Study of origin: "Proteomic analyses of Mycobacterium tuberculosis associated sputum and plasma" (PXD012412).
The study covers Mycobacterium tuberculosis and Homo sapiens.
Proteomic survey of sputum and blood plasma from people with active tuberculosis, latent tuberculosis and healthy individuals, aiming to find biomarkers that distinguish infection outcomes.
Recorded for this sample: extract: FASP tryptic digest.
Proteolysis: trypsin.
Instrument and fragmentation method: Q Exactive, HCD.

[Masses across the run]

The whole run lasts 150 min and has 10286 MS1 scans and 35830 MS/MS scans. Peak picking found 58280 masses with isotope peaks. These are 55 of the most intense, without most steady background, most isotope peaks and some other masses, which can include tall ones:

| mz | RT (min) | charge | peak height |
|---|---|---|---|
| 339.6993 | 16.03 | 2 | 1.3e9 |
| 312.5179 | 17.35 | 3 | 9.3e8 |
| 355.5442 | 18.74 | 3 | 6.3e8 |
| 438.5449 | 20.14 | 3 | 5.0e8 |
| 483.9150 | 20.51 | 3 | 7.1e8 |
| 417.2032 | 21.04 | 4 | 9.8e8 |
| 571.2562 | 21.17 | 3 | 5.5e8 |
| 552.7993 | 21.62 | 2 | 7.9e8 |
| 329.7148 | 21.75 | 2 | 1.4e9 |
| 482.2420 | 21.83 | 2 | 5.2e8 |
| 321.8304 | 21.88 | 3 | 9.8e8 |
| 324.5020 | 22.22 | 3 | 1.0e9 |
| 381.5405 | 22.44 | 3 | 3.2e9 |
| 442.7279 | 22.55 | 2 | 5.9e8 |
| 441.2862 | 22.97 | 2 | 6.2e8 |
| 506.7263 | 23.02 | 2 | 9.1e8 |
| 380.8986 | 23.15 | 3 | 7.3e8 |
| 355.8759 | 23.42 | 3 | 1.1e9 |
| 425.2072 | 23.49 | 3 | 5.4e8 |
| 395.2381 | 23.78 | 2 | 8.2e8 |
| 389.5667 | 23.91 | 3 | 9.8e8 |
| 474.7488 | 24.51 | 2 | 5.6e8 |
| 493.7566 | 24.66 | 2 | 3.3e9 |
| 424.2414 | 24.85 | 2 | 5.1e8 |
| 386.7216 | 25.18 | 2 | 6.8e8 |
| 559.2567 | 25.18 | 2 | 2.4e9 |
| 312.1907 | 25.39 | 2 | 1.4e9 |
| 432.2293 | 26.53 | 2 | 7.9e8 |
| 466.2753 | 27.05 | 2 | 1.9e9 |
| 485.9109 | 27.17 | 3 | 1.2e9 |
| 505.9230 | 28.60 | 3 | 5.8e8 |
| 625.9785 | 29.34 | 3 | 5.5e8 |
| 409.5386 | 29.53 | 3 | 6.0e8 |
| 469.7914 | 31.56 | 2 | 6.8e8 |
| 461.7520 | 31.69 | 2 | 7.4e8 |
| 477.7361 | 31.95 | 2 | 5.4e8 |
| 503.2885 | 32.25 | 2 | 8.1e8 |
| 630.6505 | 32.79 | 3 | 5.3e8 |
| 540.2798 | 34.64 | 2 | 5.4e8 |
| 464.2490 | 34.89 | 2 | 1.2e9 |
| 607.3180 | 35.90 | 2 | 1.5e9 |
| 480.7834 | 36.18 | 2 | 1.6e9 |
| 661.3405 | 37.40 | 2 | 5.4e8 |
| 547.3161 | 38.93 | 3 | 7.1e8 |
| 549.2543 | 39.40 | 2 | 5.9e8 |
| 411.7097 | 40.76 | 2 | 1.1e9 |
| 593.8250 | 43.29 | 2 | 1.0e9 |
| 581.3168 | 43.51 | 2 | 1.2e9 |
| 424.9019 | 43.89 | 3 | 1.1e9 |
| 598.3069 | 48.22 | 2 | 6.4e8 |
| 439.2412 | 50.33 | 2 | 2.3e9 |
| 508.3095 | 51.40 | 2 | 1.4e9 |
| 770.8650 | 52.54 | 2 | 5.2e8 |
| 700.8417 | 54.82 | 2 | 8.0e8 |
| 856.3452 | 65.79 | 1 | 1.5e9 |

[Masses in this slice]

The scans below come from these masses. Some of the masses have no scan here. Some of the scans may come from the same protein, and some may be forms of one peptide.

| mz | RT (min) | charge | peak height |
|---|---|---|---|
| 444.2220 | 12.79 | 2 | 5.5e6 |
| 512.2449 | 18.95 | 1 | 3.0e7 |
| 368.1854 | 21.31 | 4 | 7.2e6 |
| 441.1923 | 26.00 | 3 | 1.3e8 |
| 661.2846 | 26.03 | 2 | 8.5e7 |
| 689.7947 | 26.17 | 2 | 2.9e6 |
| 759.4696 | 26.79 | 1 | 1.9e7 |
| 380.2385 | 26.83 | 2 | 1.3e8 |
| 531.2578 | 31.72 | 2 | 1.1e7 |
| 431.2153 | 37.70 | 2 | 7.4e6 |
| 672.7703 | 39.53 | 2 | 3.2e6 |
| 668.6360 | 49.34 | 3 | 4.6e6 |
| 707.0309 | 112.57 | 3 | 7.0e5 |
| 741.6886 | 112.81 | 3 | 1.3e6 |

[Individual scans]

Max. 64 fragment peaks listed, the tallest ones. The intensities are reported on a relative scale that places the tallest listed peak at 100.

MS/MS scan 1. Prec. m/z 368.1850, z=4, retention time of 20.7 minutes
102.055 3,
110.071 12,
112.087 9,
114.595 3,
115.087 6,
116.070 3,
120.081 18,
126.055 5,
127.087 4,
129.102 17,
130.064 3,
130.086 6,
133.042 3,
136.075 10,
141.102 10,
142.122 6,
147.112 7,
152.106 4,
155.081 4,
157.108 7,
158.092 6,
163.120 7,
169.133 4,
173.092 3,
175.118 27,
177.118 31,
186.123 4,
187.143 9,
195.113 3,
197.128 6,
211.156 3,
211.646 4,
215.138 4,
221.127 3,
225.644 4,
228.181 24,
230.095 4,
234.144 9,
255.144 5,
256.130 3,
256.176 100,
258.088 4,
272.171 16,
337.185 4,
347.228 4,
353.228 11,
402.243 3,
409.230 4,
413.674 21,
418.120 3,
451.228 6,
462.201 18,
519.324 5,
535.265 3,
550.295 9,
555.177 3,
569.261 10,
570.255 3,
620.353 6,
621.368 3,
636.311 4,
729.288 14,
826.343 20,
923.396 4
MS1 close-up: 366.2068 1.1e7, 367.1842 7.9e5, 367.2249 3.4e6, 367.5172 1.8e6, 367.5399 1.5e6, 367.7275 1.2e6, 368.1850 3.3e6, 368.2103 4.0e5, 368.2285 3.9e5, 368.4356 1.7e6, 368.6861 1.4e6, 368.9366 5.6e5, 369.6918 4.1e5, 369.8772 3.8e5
Matched peaks:
| m/z | ion |
|---|---|
| 175.12 | y1 |
| 272.17 | y2 |
| 409.23 | y3 |
| 569.26 | y4 |
| 729.29 | y5 |
| 826.34 | y6 |
| 413.67 | y6++ |
| 923.40 | y7 |
| 462.20 | y7++ |
| 256.18 | b2 |
| 353.23 | b3 |
| 177.12 | b3++ |
| 225.64 | b4++ |
| 157.11 | y1-H2O |
| 158.09 | y1-NH3 |
| 255.14 | y2-NH3 |
| 120.08 | b2-NH3++ |
| 228.18 | a2 |
| 169.13 | VP-CO internal |
| 195.11 | PP internal |
| 197.13 | VP internal |
| 230.10 | PC[Carbamidomethyl]-CO internal |
| 258.09 | PC[Carbamidomethyl] internal |
| 418.12 | PC[Carbamidomethyl]C[Carbamidomethyl] internal |
| 555.18 | PC[Carbamidomethyl]C[Carbamidomethyl]H internal |
| 110.07 | immonium H |
| 112.09 | immonium R-NH3 |
| 133.04 | immonium C(cam) |
Assignment: RVPPPPPC[Carbamidomethyl]C[Carbamidomethyl]HPR
Posterior probability: 99%
Also possible: none in contention

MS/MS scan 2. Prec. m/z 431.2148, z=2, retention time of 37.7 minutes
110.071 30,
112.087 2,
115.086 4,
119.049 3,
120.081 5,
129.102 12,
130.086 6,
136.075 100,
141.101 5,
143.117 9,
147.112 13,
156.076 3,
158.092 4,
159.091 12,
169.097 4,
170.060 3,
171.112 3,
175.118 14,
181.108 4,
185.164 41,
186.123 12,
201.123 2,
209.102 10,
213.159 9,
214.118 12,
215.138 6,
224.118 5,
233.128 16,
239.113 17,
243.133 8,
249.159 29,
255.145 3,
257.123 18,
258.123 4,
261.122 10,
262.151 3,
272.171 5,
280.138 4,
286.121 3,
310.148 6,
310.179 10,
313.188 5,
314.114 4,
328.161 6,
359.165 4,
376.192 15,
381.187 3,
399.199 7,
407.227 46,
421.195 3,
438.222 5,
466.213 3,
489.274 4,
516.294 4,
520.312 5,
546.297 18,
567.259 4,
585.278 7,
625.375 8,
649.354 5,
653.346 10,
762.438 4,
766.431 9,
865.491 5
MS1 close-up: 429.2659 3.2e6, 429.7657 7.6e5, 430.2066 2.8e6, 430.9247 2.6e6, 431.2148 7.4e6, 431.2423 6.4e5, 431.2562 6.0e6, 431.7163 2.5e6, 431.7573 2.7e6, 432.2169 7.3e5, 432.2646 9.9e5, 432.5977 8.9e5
Matched peaks:
| m/z | ion |
|---|---|
| 257.12 | y2 |
| 328.16 | y3 |
| 399.20 | y4 |
| 585.28 | y5 |
| 239.11 | y2-H2O |
| 310.15 | y3-H2O |
| 381.19 | y4-H2O |
| 567.26 | y5-H2O |
| 249.16 | a2 |
| 280.14 | AAH internal |
| 110.07 | immonium H |
| 136.08 | immonium Y |
| 159.09 | immonium W |
Assignment: YLWAAHT
Posterior probability: 70%
Also possible: other [30%]

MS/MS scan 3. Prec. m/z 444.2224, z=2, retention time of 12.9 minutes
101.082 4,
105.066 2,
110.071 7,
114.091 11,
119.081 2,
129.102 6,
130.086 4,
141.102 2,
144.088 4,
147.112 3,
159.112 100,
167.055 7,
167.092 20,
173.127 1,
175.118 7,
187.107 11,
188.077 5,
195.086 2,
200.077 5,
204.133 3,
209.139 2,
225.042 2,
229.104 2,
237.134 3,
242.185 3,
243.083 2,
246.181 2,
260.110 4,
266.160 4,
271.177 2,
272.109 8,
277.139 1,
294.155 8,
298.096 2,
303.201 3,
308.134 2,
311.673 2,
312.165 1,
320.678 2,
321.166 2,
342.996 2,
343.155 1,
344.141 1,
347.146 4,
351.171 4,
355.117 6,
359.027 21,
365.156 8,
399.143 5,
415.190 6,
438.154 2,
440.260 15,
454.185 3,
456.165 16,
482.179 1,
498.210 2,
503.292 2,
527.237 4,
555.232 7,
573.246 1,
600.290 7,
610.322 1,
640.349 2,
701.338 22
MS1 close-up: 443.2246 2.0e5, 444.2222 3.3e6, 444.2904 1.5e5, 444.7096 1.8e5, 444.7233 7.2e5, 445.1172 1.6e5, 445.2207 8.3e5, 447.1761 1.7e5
Matched peaks:
| m/z | ion |
|---|---|
| 147.11 | y1 |
| 246.18 | y2 |
| 440.26 | y3 |
| 600.29 | y4 |
| 701.34 | y5 |
| 351.17 | y5++ |
| 187.11 | b2 |
| 129.10 | y1-H2O |
| 130.09 | y1-NH3 |
| 159.11 | a2 |
| 266.16 | H[Carbamidomethyl]V-CO internal |
| 294.16 | H[Carbamidomethyl]V internal |
| 355.12 | C[Carbamidomethyl]H[Carbamidomethyl] internal |
| 438.15 | TC[Carbamidomethyl]H[Carbamidomethyl]-H2O internal |
| 454.19 | C[Carbamidomethyl]H[Carbamidomethyl]V internal |
| 456.17 | TC[Carbamidomethyl]H[Carbamidomethyl] internal |
| 555.23 | VTC[Carbamidomethyl]H[Carbamidomethyl] internal |
| 110.07 | immonium H |
Assignment: SVTC[Carbamidomethyl]H[Carbamidomethyl]VK
Posterior probability: 70%
Also possible: other [30%]

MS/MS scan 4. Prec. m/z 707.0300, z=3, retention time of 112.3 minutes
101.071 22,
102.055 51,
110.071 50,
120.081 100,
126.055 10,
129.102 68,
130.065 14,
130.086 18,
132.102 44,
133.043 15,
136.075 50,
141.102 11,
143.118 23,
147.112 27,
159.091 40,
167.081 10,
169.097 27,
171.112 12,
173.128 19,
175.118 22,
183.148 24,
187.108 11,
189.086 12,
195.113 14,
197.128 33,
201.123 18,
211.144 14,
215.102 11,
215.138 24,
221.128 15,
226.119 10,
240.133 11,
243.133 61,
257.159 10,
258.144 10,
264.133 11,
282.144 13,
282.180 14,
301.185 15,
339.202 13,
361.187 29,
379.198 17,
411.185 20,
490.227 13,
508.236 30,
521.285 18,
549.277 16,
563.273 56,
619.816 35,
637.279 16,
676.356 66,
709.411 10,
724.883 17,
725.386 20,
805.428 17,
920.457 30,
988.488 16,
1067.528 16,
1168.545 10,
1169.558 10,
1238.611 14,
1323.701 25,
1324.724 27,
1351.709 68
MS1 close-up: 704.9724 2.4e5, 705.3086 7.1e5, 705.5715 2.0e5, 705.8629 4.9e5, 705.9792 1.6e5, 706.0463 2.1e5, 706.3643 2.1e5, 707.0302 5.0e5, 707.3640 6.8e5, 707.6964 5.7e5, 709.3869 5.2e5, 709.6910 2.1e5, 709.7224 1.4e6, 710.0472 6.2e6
Matched peaks:
| m/z | ion |
|---|---|
| 132.10 | y1 |
| 988.49 | b9 |
| 563.27 | b10++ |
| 619.82 | b11++ |
| 1351.71 | b12 |
| 676.36 | b12++ |
| 724.88 | b13++ |
| 243.13 | y2-H2O |
| 264.13 | PPS-H2O internal |
| 282.14 | PPS internal |
| 379.20 | PPPS internal |
| 411.19 | PPSE internal |
| 508.24 | PPPSE internal |
| 637.28 | PPPSEE internal |
| 102.06 | immonium E |
| 110.07 | immonium H |
| 120.08 | immonium F |
| 725.39 | b13++ M+1 |
Assignment: SGNTFRPEVHLLPPPSEEL
Posterior probability: 90%
Also possible: none in contention

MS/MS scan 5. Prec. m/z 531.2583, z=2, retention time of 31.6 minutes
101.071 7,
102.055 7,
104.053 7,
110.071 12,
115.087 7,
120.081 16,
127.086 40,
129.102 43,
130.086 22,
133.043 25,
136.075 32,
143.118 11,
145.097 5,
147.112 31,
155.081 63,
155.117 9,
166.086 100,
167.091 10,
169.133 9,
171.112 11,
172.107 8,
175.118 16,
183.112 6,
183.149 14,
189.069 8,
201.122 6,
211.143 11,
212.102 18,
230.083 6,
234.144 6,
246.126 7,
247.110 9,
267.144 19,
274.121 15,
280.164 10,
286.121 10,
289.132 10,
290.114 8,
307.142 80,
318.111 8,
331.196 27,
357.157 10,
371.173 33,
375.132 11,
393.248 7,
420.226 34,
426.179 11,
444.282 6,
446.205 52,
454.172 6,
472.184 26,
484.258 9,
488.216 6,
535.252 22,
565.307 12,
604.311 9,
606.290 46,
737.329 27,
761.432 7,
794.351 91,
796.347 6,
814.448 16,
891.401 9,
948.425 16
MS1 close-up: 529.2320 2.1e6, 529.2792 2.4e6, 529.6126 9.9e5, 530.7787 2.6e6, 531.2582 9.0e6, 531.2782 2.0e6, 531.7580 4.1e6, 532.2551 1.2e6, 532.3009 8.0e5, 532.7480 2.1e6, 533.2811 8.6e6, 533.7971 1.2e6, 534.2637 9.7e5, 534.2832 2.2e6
Matched peaks:
| m/z | ion |
|---|---|
| 147.11 | y1 |
| 307.14 | y2 |
| 420.23 | y3 |
| 535.25 | y4 |
| 606.29 | y5 |
| 737.33 | y6 |
| 794.35 | y7 |
| 891.40 | y8 |
| 446.21 | y8++ |
| 948.43 | y9 |
| 171.11 | b2 |
| 129.10 | y1-H2O |
| 130.09 | y1-NH3 |
| 289.13 | y2-H2O |
| 290.11 | y2-NH3 |
| 143.12 | a2 |
| 212.10 | GPG internal |
| 286.12 | PGM internal |
| 318.11 | MAD internal |
| 357.16 | PGMA internal |
| 375.13 | GMAD internal |
| 472.18 | PGMAD internal |
| 104.05 | immonium M |
| 133.04 | immonium C(cam) |
Assignment: LGPGMADIC[Carbamidomethyl]K
Posterior probability: 99%
Also possible: none in contention
Apparently also in the isolation window: VM[Oxidation]PIC[Carbamidomethyl]LPSK, 2+, precursor 530.78. Ions: y2 234.14, b2 247.11, y3 331.20, y4 444.28, y5 604.31, y7 814.45

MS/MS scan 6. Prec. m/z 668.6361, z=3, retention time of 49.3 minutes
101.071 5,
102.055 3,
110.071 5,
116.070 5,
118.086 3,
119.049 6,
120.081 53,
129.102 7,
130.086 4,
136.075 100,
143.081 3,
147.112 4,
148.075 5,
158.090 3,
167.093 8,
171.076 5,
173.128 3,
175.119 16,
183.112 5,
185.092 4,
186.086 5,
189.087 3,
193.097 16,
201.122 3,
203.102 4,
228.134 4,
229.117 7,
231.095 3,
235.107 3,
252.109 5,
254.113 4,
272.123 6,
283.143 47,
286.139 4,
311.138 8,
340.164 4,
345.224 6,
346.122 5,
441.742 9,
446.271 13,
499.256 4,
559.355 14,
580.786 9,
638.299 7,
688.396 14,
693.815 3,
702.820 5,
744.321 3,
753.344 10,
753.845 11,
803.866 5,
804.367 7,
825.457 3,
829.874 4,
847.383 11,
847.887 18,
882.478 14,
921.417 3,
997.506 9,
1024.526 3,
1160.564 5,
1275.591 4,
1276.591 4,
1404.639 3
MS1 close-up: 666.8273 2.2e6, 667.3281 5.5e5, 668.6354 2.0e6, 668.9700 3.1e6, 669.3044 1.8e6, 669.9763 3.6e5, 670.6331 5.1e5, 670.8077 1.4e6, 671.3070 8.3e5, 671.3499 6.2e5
Matched peaks:
| m/z | ion |
|---|---|
| 175.12 | y1 |
| 345.22 | y3 |
| 446.27 | y4 |
| 559.36 | y5 |
| 688.40 | y6 |
| 882.48 | y7 |
| 441.74 | y7++ |
| 997.51 | y8 |
| 499.26 | y8++ |
| 1160.56 | y9 |
| 580.79 | y9++ |
| 1275.59 | y10 |
| 638.30 | y10++ |
| 1404.64 | y11 |
| 702.82 | y11++ |
| 753.34 | y12++ |
| 803.87 | y13++ |
| 847.38 | y14++ |
| 311.14 | b2 |
| 158.09 | y1-NH3 |
| 693.82 | y11-H2O++ |
| 283.14 | a2 |
| 171.08 | ST-H2O internal |
| 185.09 | TT-H2O internal |
| 189.09 | ST internal |
| 203.10 | TT internal |
| 231.10 | TE internal |
| 235.11 | FS internal |
| 346.12 | TED internal |
| 102.06 | immonium E |
| 110.07 | immonium H |
| 120.08 | immonium F |
| 136.08 | immonium Y |
| 753.85 | y12++ M+1 |
| 804.37 | y13++ M+1 |
| 847.89 | y14++ M+1 |
| 1276.59 | y10 M+1 |
Assignment: YFSTTEDYDH[Carbamidomethyl]EITGLR
Posterior probability: 90%
Also possible: none in contention

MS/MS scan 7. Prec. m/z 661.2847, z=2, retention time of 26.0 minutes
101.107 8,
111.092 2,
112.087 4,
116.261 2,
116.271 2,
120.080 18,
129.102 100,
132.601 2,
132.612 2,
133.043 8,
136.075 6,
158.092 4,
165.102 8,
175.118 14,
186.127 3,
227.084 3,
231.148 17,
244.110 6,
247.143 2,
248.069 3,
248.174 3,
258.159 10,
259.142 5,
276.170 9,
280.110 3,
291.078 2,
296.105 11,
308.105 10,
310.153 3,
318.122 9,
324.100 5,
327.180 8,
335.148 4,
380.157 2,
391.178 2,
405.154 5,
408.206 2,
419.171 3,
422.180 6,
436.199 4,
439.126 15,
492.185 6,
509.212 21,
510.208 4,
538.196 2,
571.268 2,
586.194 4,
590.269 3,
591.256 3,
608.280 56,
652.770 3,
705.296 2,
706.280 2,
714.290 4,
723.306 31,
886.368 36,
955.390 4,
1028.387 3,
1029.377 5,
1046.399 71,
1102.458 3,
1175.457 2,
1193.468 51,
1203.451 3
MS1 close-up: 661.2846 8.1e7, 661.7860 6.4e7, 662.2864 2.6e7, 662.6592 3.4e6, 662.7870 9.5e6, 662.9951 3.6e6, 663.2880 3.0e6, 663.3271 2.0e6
Matched peaks:
| m/z | ion |
|---|---|
| 175.12 | y1 |
| 335.15 | y2 |
| 422.18 | y3 |
| 509.21 | y4 |
| 608.28 | y5 |
| 723.31 | y6 |
| 886.37 | y7 |
| 1046.40 | y8 |
| 1193.47 | y9 |
| 276.17 | b2 |
| 436.20 | b3 |
| 714.29 | b5 |
| 158.09 | y1-NH3 |
| 318.12 | y2-NH3 |
| 405.15 | y3-NH3 |
| 492.19 | y4-NH3 |
| 590.27 | y5-H2O |
| 591.26 | y5-NH3 |
| 705.30 | y6-H2O |
| 706.28 | y6-NH3 |
| 1028.39 | y8-H2O |
| 1029.38 | y8-NH3 |
| 1175.46 | y9-H2O |
| 258.16 | b2-H2O |
| 259.14 | b2-NH3 |
| 419.17 | b3-NH3 |
| 101.11 | a1 |
| 248.17 | a2 |
| 408.21 | a3 |
| 652.77 | parent-NH3++ |
| 248.07 | SC[Carbamidomethyl] internal |
| 280.11 | FC[Carbamidomethyl]-CO internal |
| 296.11 | C[Carbamidomethyl]Y-CO internal |
| 308.11 | FC[Carbamidomethyl] internal |
| 324.10 | C[Carbamidomethyl]Y internal |
| 439.13 | C[Carbamidomethyl]YD internal |
| 538.20 | C[Carbamidomethyl]YDV internal |
| 586.19 | FC[Carbamidomethyl]YD internal |
| 112.09 | immonium R-NH3 |
| 120.08 | immonium F |
| 133.04 | immonium C(cam) |
| 136.08 | immonium Y |
Assignment: KFC[Carbamidomethyl]YDVSSC[Carbamidomethyl]R
Posterior probability: 99%
Also possible: none in contention

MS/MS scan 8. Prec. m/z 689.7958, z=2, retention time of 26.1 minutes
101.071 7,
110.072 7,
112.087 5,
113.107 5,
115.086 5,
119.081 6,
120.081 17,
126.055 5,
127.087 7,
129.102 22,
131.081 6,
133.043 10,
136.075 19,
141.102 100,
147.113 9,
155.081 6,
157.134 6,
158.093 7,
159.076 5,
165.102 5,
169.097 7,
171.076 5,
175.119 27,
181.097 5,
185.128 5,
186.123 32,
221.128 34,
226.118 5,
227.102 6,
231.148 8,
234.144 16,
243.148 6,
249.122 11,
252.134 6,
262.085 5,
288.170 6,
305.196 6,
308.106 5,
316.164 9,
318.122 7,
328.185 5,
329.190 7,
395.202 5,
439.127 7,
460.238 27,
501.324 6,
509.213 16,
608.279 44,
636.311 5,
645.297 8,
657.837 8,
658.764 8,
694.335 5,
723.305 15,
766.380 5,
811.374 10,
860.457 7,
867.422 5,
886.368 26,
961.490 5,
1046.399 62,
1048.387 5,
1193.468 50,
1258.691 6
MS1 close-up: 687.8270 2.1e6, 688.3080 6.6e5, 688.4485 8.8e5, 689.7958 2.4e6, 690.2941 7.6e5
Relative to scan 7, the neutral mass is about 57.02 Da heavier. Shared peaks include that scan's y1, y4, y5, y6, y7, y8 and y9.
Matched peaks:
| m/z | ion |
|---|---|
| 175.12 | y1 |
| 509.21 | y4 |
| 608.28 | y5 |
| 723.31 | y6 |
| 886.37 | y7 |
| 1046.40 | y8 |
| 1193.47 | y9 |
| 186.12 | b1 |
| 158.09 | y1-NH3 |
| 318.12 | y2-NH3 |
| 316.16 | b2-NH3 |
| 305.20 | a2 |
| 308.11 | FC[Carbamidomethyl] internal |
| 439.13 | C[Carbamidomethyl]YD internal |
| 112.09 | immonium R-NH3 |
| 120.08 | immonium F |
| 133.04 | immonium C(cam) |
| 136.08 | immonium Y |
Assignment: [Carbamidomethyl]-KFC[Carbamidomethyl]YDVSSC[Carbamidomethyl]R
Posterior probability: 85%
Also possible: K[Carbamidomethyl]FC[Carbamidomethyl]YDVSSC[Carbamidomethyl]R [5%]
The doubt is over which residue is modified.

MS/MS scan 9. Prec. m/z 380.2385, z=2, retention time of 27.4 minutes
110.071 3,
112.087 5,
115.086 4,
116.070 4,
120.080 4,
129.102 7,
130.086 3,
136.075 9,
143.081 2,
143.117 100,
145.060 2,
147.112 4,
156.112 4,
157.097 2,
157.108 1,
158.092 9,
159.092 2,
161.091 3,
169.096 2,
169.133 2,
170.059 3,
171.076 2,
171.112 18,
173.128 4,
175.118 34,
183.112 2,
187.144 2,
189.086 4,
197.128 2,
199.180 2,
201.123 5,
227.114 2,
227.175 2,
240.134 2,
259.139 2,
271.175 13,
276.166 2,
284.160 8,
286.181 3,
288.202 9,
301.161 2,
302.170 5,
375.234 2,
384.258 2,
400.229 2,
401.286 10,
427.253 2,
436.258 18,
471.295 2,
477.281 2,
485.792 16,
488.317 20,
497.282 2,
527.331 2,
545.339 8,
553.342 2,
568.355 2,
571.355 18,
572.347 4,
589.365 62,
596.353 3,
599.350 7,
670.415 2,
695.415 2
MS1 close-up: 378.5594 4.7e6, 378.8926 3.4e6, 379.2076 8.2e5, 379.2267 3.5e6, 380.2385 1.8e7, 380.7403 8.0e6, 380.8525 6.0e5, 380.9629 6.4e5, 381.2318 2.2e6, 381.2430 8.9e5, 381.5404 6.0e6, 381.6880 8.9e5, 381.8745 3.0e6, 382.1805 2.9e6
Matched peaks:
| m/z | ion |
|---|---|
| 175.12 | y1 |
| 288.20 | y2 |
| 401.29 | y3 |
| 488.32 | y4 |
| 589.37 | y5 |
| 171.11 | b2 |
| 157.11 | y1-H2O |
| 158.09 | y1-NH3 |
| 271.18 | y2-NH3 |
| 384.26 | y3-NH3 |
| 471.30 | y4-NH3 |
| 571.36 | y5-H2O |
| 286.18 | y5-H2O++ |
| 143.12 | a2 |
| 161.09 | TS-CO internal |
| 171.08 | TS-H2O internal |
| 173.13 | VT-CO internal |
| 183.11 | VT-H2O internal |
| 189.09 | TS internal |
| 199.18 | IL-CO internal |
| 201.12 | VT internal |
| 227.18 | IL internal |
| 284.16 | TSI-H2O internal |
| 302.17 | TSI internal |
| 112.09 | immonium R-NH3 |
Assignment: AVTSILR
Posterior probability: 99%
Also possible: none in contention

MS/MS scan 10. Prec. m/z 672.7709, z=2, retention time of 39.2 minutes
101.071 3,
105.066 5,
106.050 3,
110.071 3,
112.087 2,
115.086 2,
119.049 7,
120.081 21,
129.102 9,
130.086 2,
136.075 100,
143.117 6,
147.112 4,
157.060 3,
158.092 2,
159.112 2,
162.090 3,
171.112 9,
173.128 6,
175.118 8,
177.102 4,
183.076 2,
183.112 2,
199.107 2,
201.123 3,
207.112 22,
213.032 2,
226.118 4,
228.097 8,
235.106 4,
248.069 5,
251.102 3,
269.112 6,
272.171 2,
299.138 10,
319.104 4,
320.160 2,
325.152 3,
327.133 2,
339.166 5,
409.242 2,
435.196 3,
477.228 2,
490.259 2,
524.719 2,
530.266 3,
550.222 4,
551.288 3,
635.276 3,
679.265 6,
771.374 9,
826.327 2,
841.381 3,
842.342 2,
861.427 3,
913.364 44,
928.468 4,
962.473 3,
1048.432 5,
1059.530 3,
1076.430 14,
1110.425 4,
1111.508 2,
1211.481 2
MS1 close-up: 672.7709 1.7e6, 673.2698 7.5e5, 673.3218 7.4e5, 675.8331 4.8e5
Matched peaks:
| m/z | ion |
|---|---|
| 106.05 | y1 |
| 269.11 | y2 |
| 1110.43 | y8 |
| 235.11 | b2 |
| 635.28 | b5 |
| 913.36 | b7 |
| 1076.43 | b8 |
| 251.10 | y2-H2O |
| 207.11 | a2 |
| 1048.43 | a8 |
| 299.14 | YY-CO internal |
| 327.13 | YY internal |
| 435.20 | DRY internal |
| 550.22 | DRYD internal |
| 112.09 | immonium R-NH3 |
| 120.08 | immonium F |
| 136.08 | immonium Y |
Assignment: SFEDRYDYYS
Posterior probability: 98%
Also possible: none in contention

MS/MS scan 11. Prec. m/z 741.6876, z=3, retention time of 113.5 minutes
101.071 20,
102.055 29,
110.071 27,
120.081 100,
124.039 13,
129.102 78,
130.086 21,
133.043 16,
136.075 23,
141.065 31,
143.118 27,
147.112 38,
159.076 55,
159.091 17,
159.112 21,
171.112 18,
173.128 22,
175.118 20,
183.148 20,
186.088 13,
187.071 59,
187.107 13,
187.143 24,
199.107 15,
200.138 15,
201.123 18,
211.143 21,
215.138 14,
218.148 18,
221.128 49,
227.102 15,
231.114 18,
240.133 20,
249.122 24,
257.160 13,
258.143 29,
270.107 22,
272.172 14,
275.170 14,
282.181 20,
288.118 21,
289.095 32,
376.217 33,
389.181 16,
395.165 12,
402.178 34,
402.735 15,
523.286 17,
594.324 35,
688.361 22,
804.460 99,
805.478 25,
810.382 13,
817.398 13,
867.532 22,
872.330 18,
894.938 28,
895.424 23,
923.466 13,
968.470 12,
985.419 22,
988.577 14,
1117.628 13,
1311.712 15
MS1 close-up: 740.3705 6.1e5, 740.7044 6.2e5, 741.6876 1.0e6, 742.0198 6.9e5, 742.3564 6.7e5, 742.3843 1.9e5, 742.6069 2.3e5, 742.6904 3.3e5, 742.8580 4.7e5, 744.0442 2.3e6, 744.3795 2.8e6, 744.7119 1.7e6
Matched peaks:
| m/z | ion |
|---|---|
| 147.11 | y1 |
| 275.17 | y2 |
| 376.22 | y3 |
| 523.29 | y4 |
| 594.32 | y5 |
| 804.46 | y7 |
| 402.74 | y7++ |
| 988.58 | y9 |
| 1117.63 | y10 |
| 1311.71 | y12 |
| 894.94 | y16++ |
| 968.47 | y17++ |
| 187.07 | b2 |
| 288.12 | b3 |
| 129.10 | y1-H2O |
| 130.09 | y1-NH3 |
| 257.16 | y2-H2O |
| 258.14 | y2-NH3 |
| 270.11 | b3-H2O |
| 159.08 | a2 |
| 183.15 | LP-CO internal |
| 211.14 | LP internal |
| 221.13 | TF-CO internal |
| 231.11 | MV internal |
| 249.12 | TF internal |
| 282.18 | ALP internal |
| 395.17 | GHEA internal |
| 101.07 | immonium Q |
| 102.06 | immonium E |
| 110.07 | immonium H |
| 120.08 | immonium F |
| 133.04 | immonium C(cam) |
Assignment: GETFSC[Carbamidomethyl]MVGHEALPLAFTQK
Posterior probability: 99%
Also possible: none in contention

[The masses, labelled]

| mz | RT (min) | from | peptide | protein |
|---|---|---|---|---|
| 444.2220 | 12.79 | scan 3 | SVTC[Carbamidomethyl]H[Carbamidomethyl]VK (uncertain) | Immunoglobulin alpha-2 heavy chain (P0DOX2) (or a close relative), if the peptide is right |
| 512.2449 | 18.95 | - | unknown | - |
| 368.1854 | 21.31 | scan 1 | RVPPPPPC[Carbamidomethyl]C[Carbamidomethyl]HPR | Immunoglobulin alpha-2 heavy chain (P0DOX2) (or a close relative) |
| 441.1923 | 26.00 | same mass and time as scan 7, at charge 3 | KFC[Carbamidomethyl]YDVSSC[Carbamidomethyl]R | LEG1 |
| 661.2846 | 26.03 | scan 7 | KFC[Carbamidomethyl]YDVSSC[Carbamidomethyl]R | LEG1 |
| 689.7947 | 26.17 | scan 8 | [Carbamidomethyl]-KFC[Carbamidomethyl]YDVSSC[Carbamidomethyl]R (site uncertain) | LEG1 |
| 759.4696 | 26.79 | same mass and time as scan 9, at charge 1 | AVTSILR | Immunoglobulin alpha-2 heavy chain (P0DOX2) (or a close relative) |
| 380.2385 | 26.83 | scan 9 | AVTSILR | Immunoglobulin alpha-2 heavy chain (P0DOX2) (or a close relative) |
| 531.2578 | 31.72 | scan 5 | LGPGMADIC[Carbamidomethyl]K | PSAP |
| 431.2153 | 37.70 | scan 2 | YLWAAHT (uncertain) | LEG1, if the peptide is right |
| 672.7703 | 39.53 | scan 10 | SFEDRYDYYS | LEG1 |
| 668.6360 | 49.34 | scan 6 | YFSTTEDYDH[Carbamidomethyl]EITGLR | ZG16B |
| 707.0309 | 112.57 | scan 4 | SGNTFRPEVHLLPPPSEEL | Immunoglobulin alpha-2 heavy chain (P0DOX2) (or a close relative) |
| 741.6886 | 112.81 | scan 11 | GETFSC[Carbamidomethyl]MVGHEALPLAFTQK | Immunoglobulin alpha-2 heavy chain (P0DOX2) (or a close relative) |

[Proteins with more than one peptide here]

- Scans 1, 4, 9 and 11: 4 peptides of Immunoglobulin alpha-2 heavy chain (P0DOX2). These scans cover residues 217-228, 324-342, 395-401 and 410-429 of its 455 residues. Each could also come from a close relative. Scan 3 may belong here too.
- Scans 7, 8 and 10: 2 peptides of Protein LEG1 homolog (LEG1, Q6P5S2). These scans cover residues 167-176 and 221-230 of its 330 residues. Scan 2 may belong here too.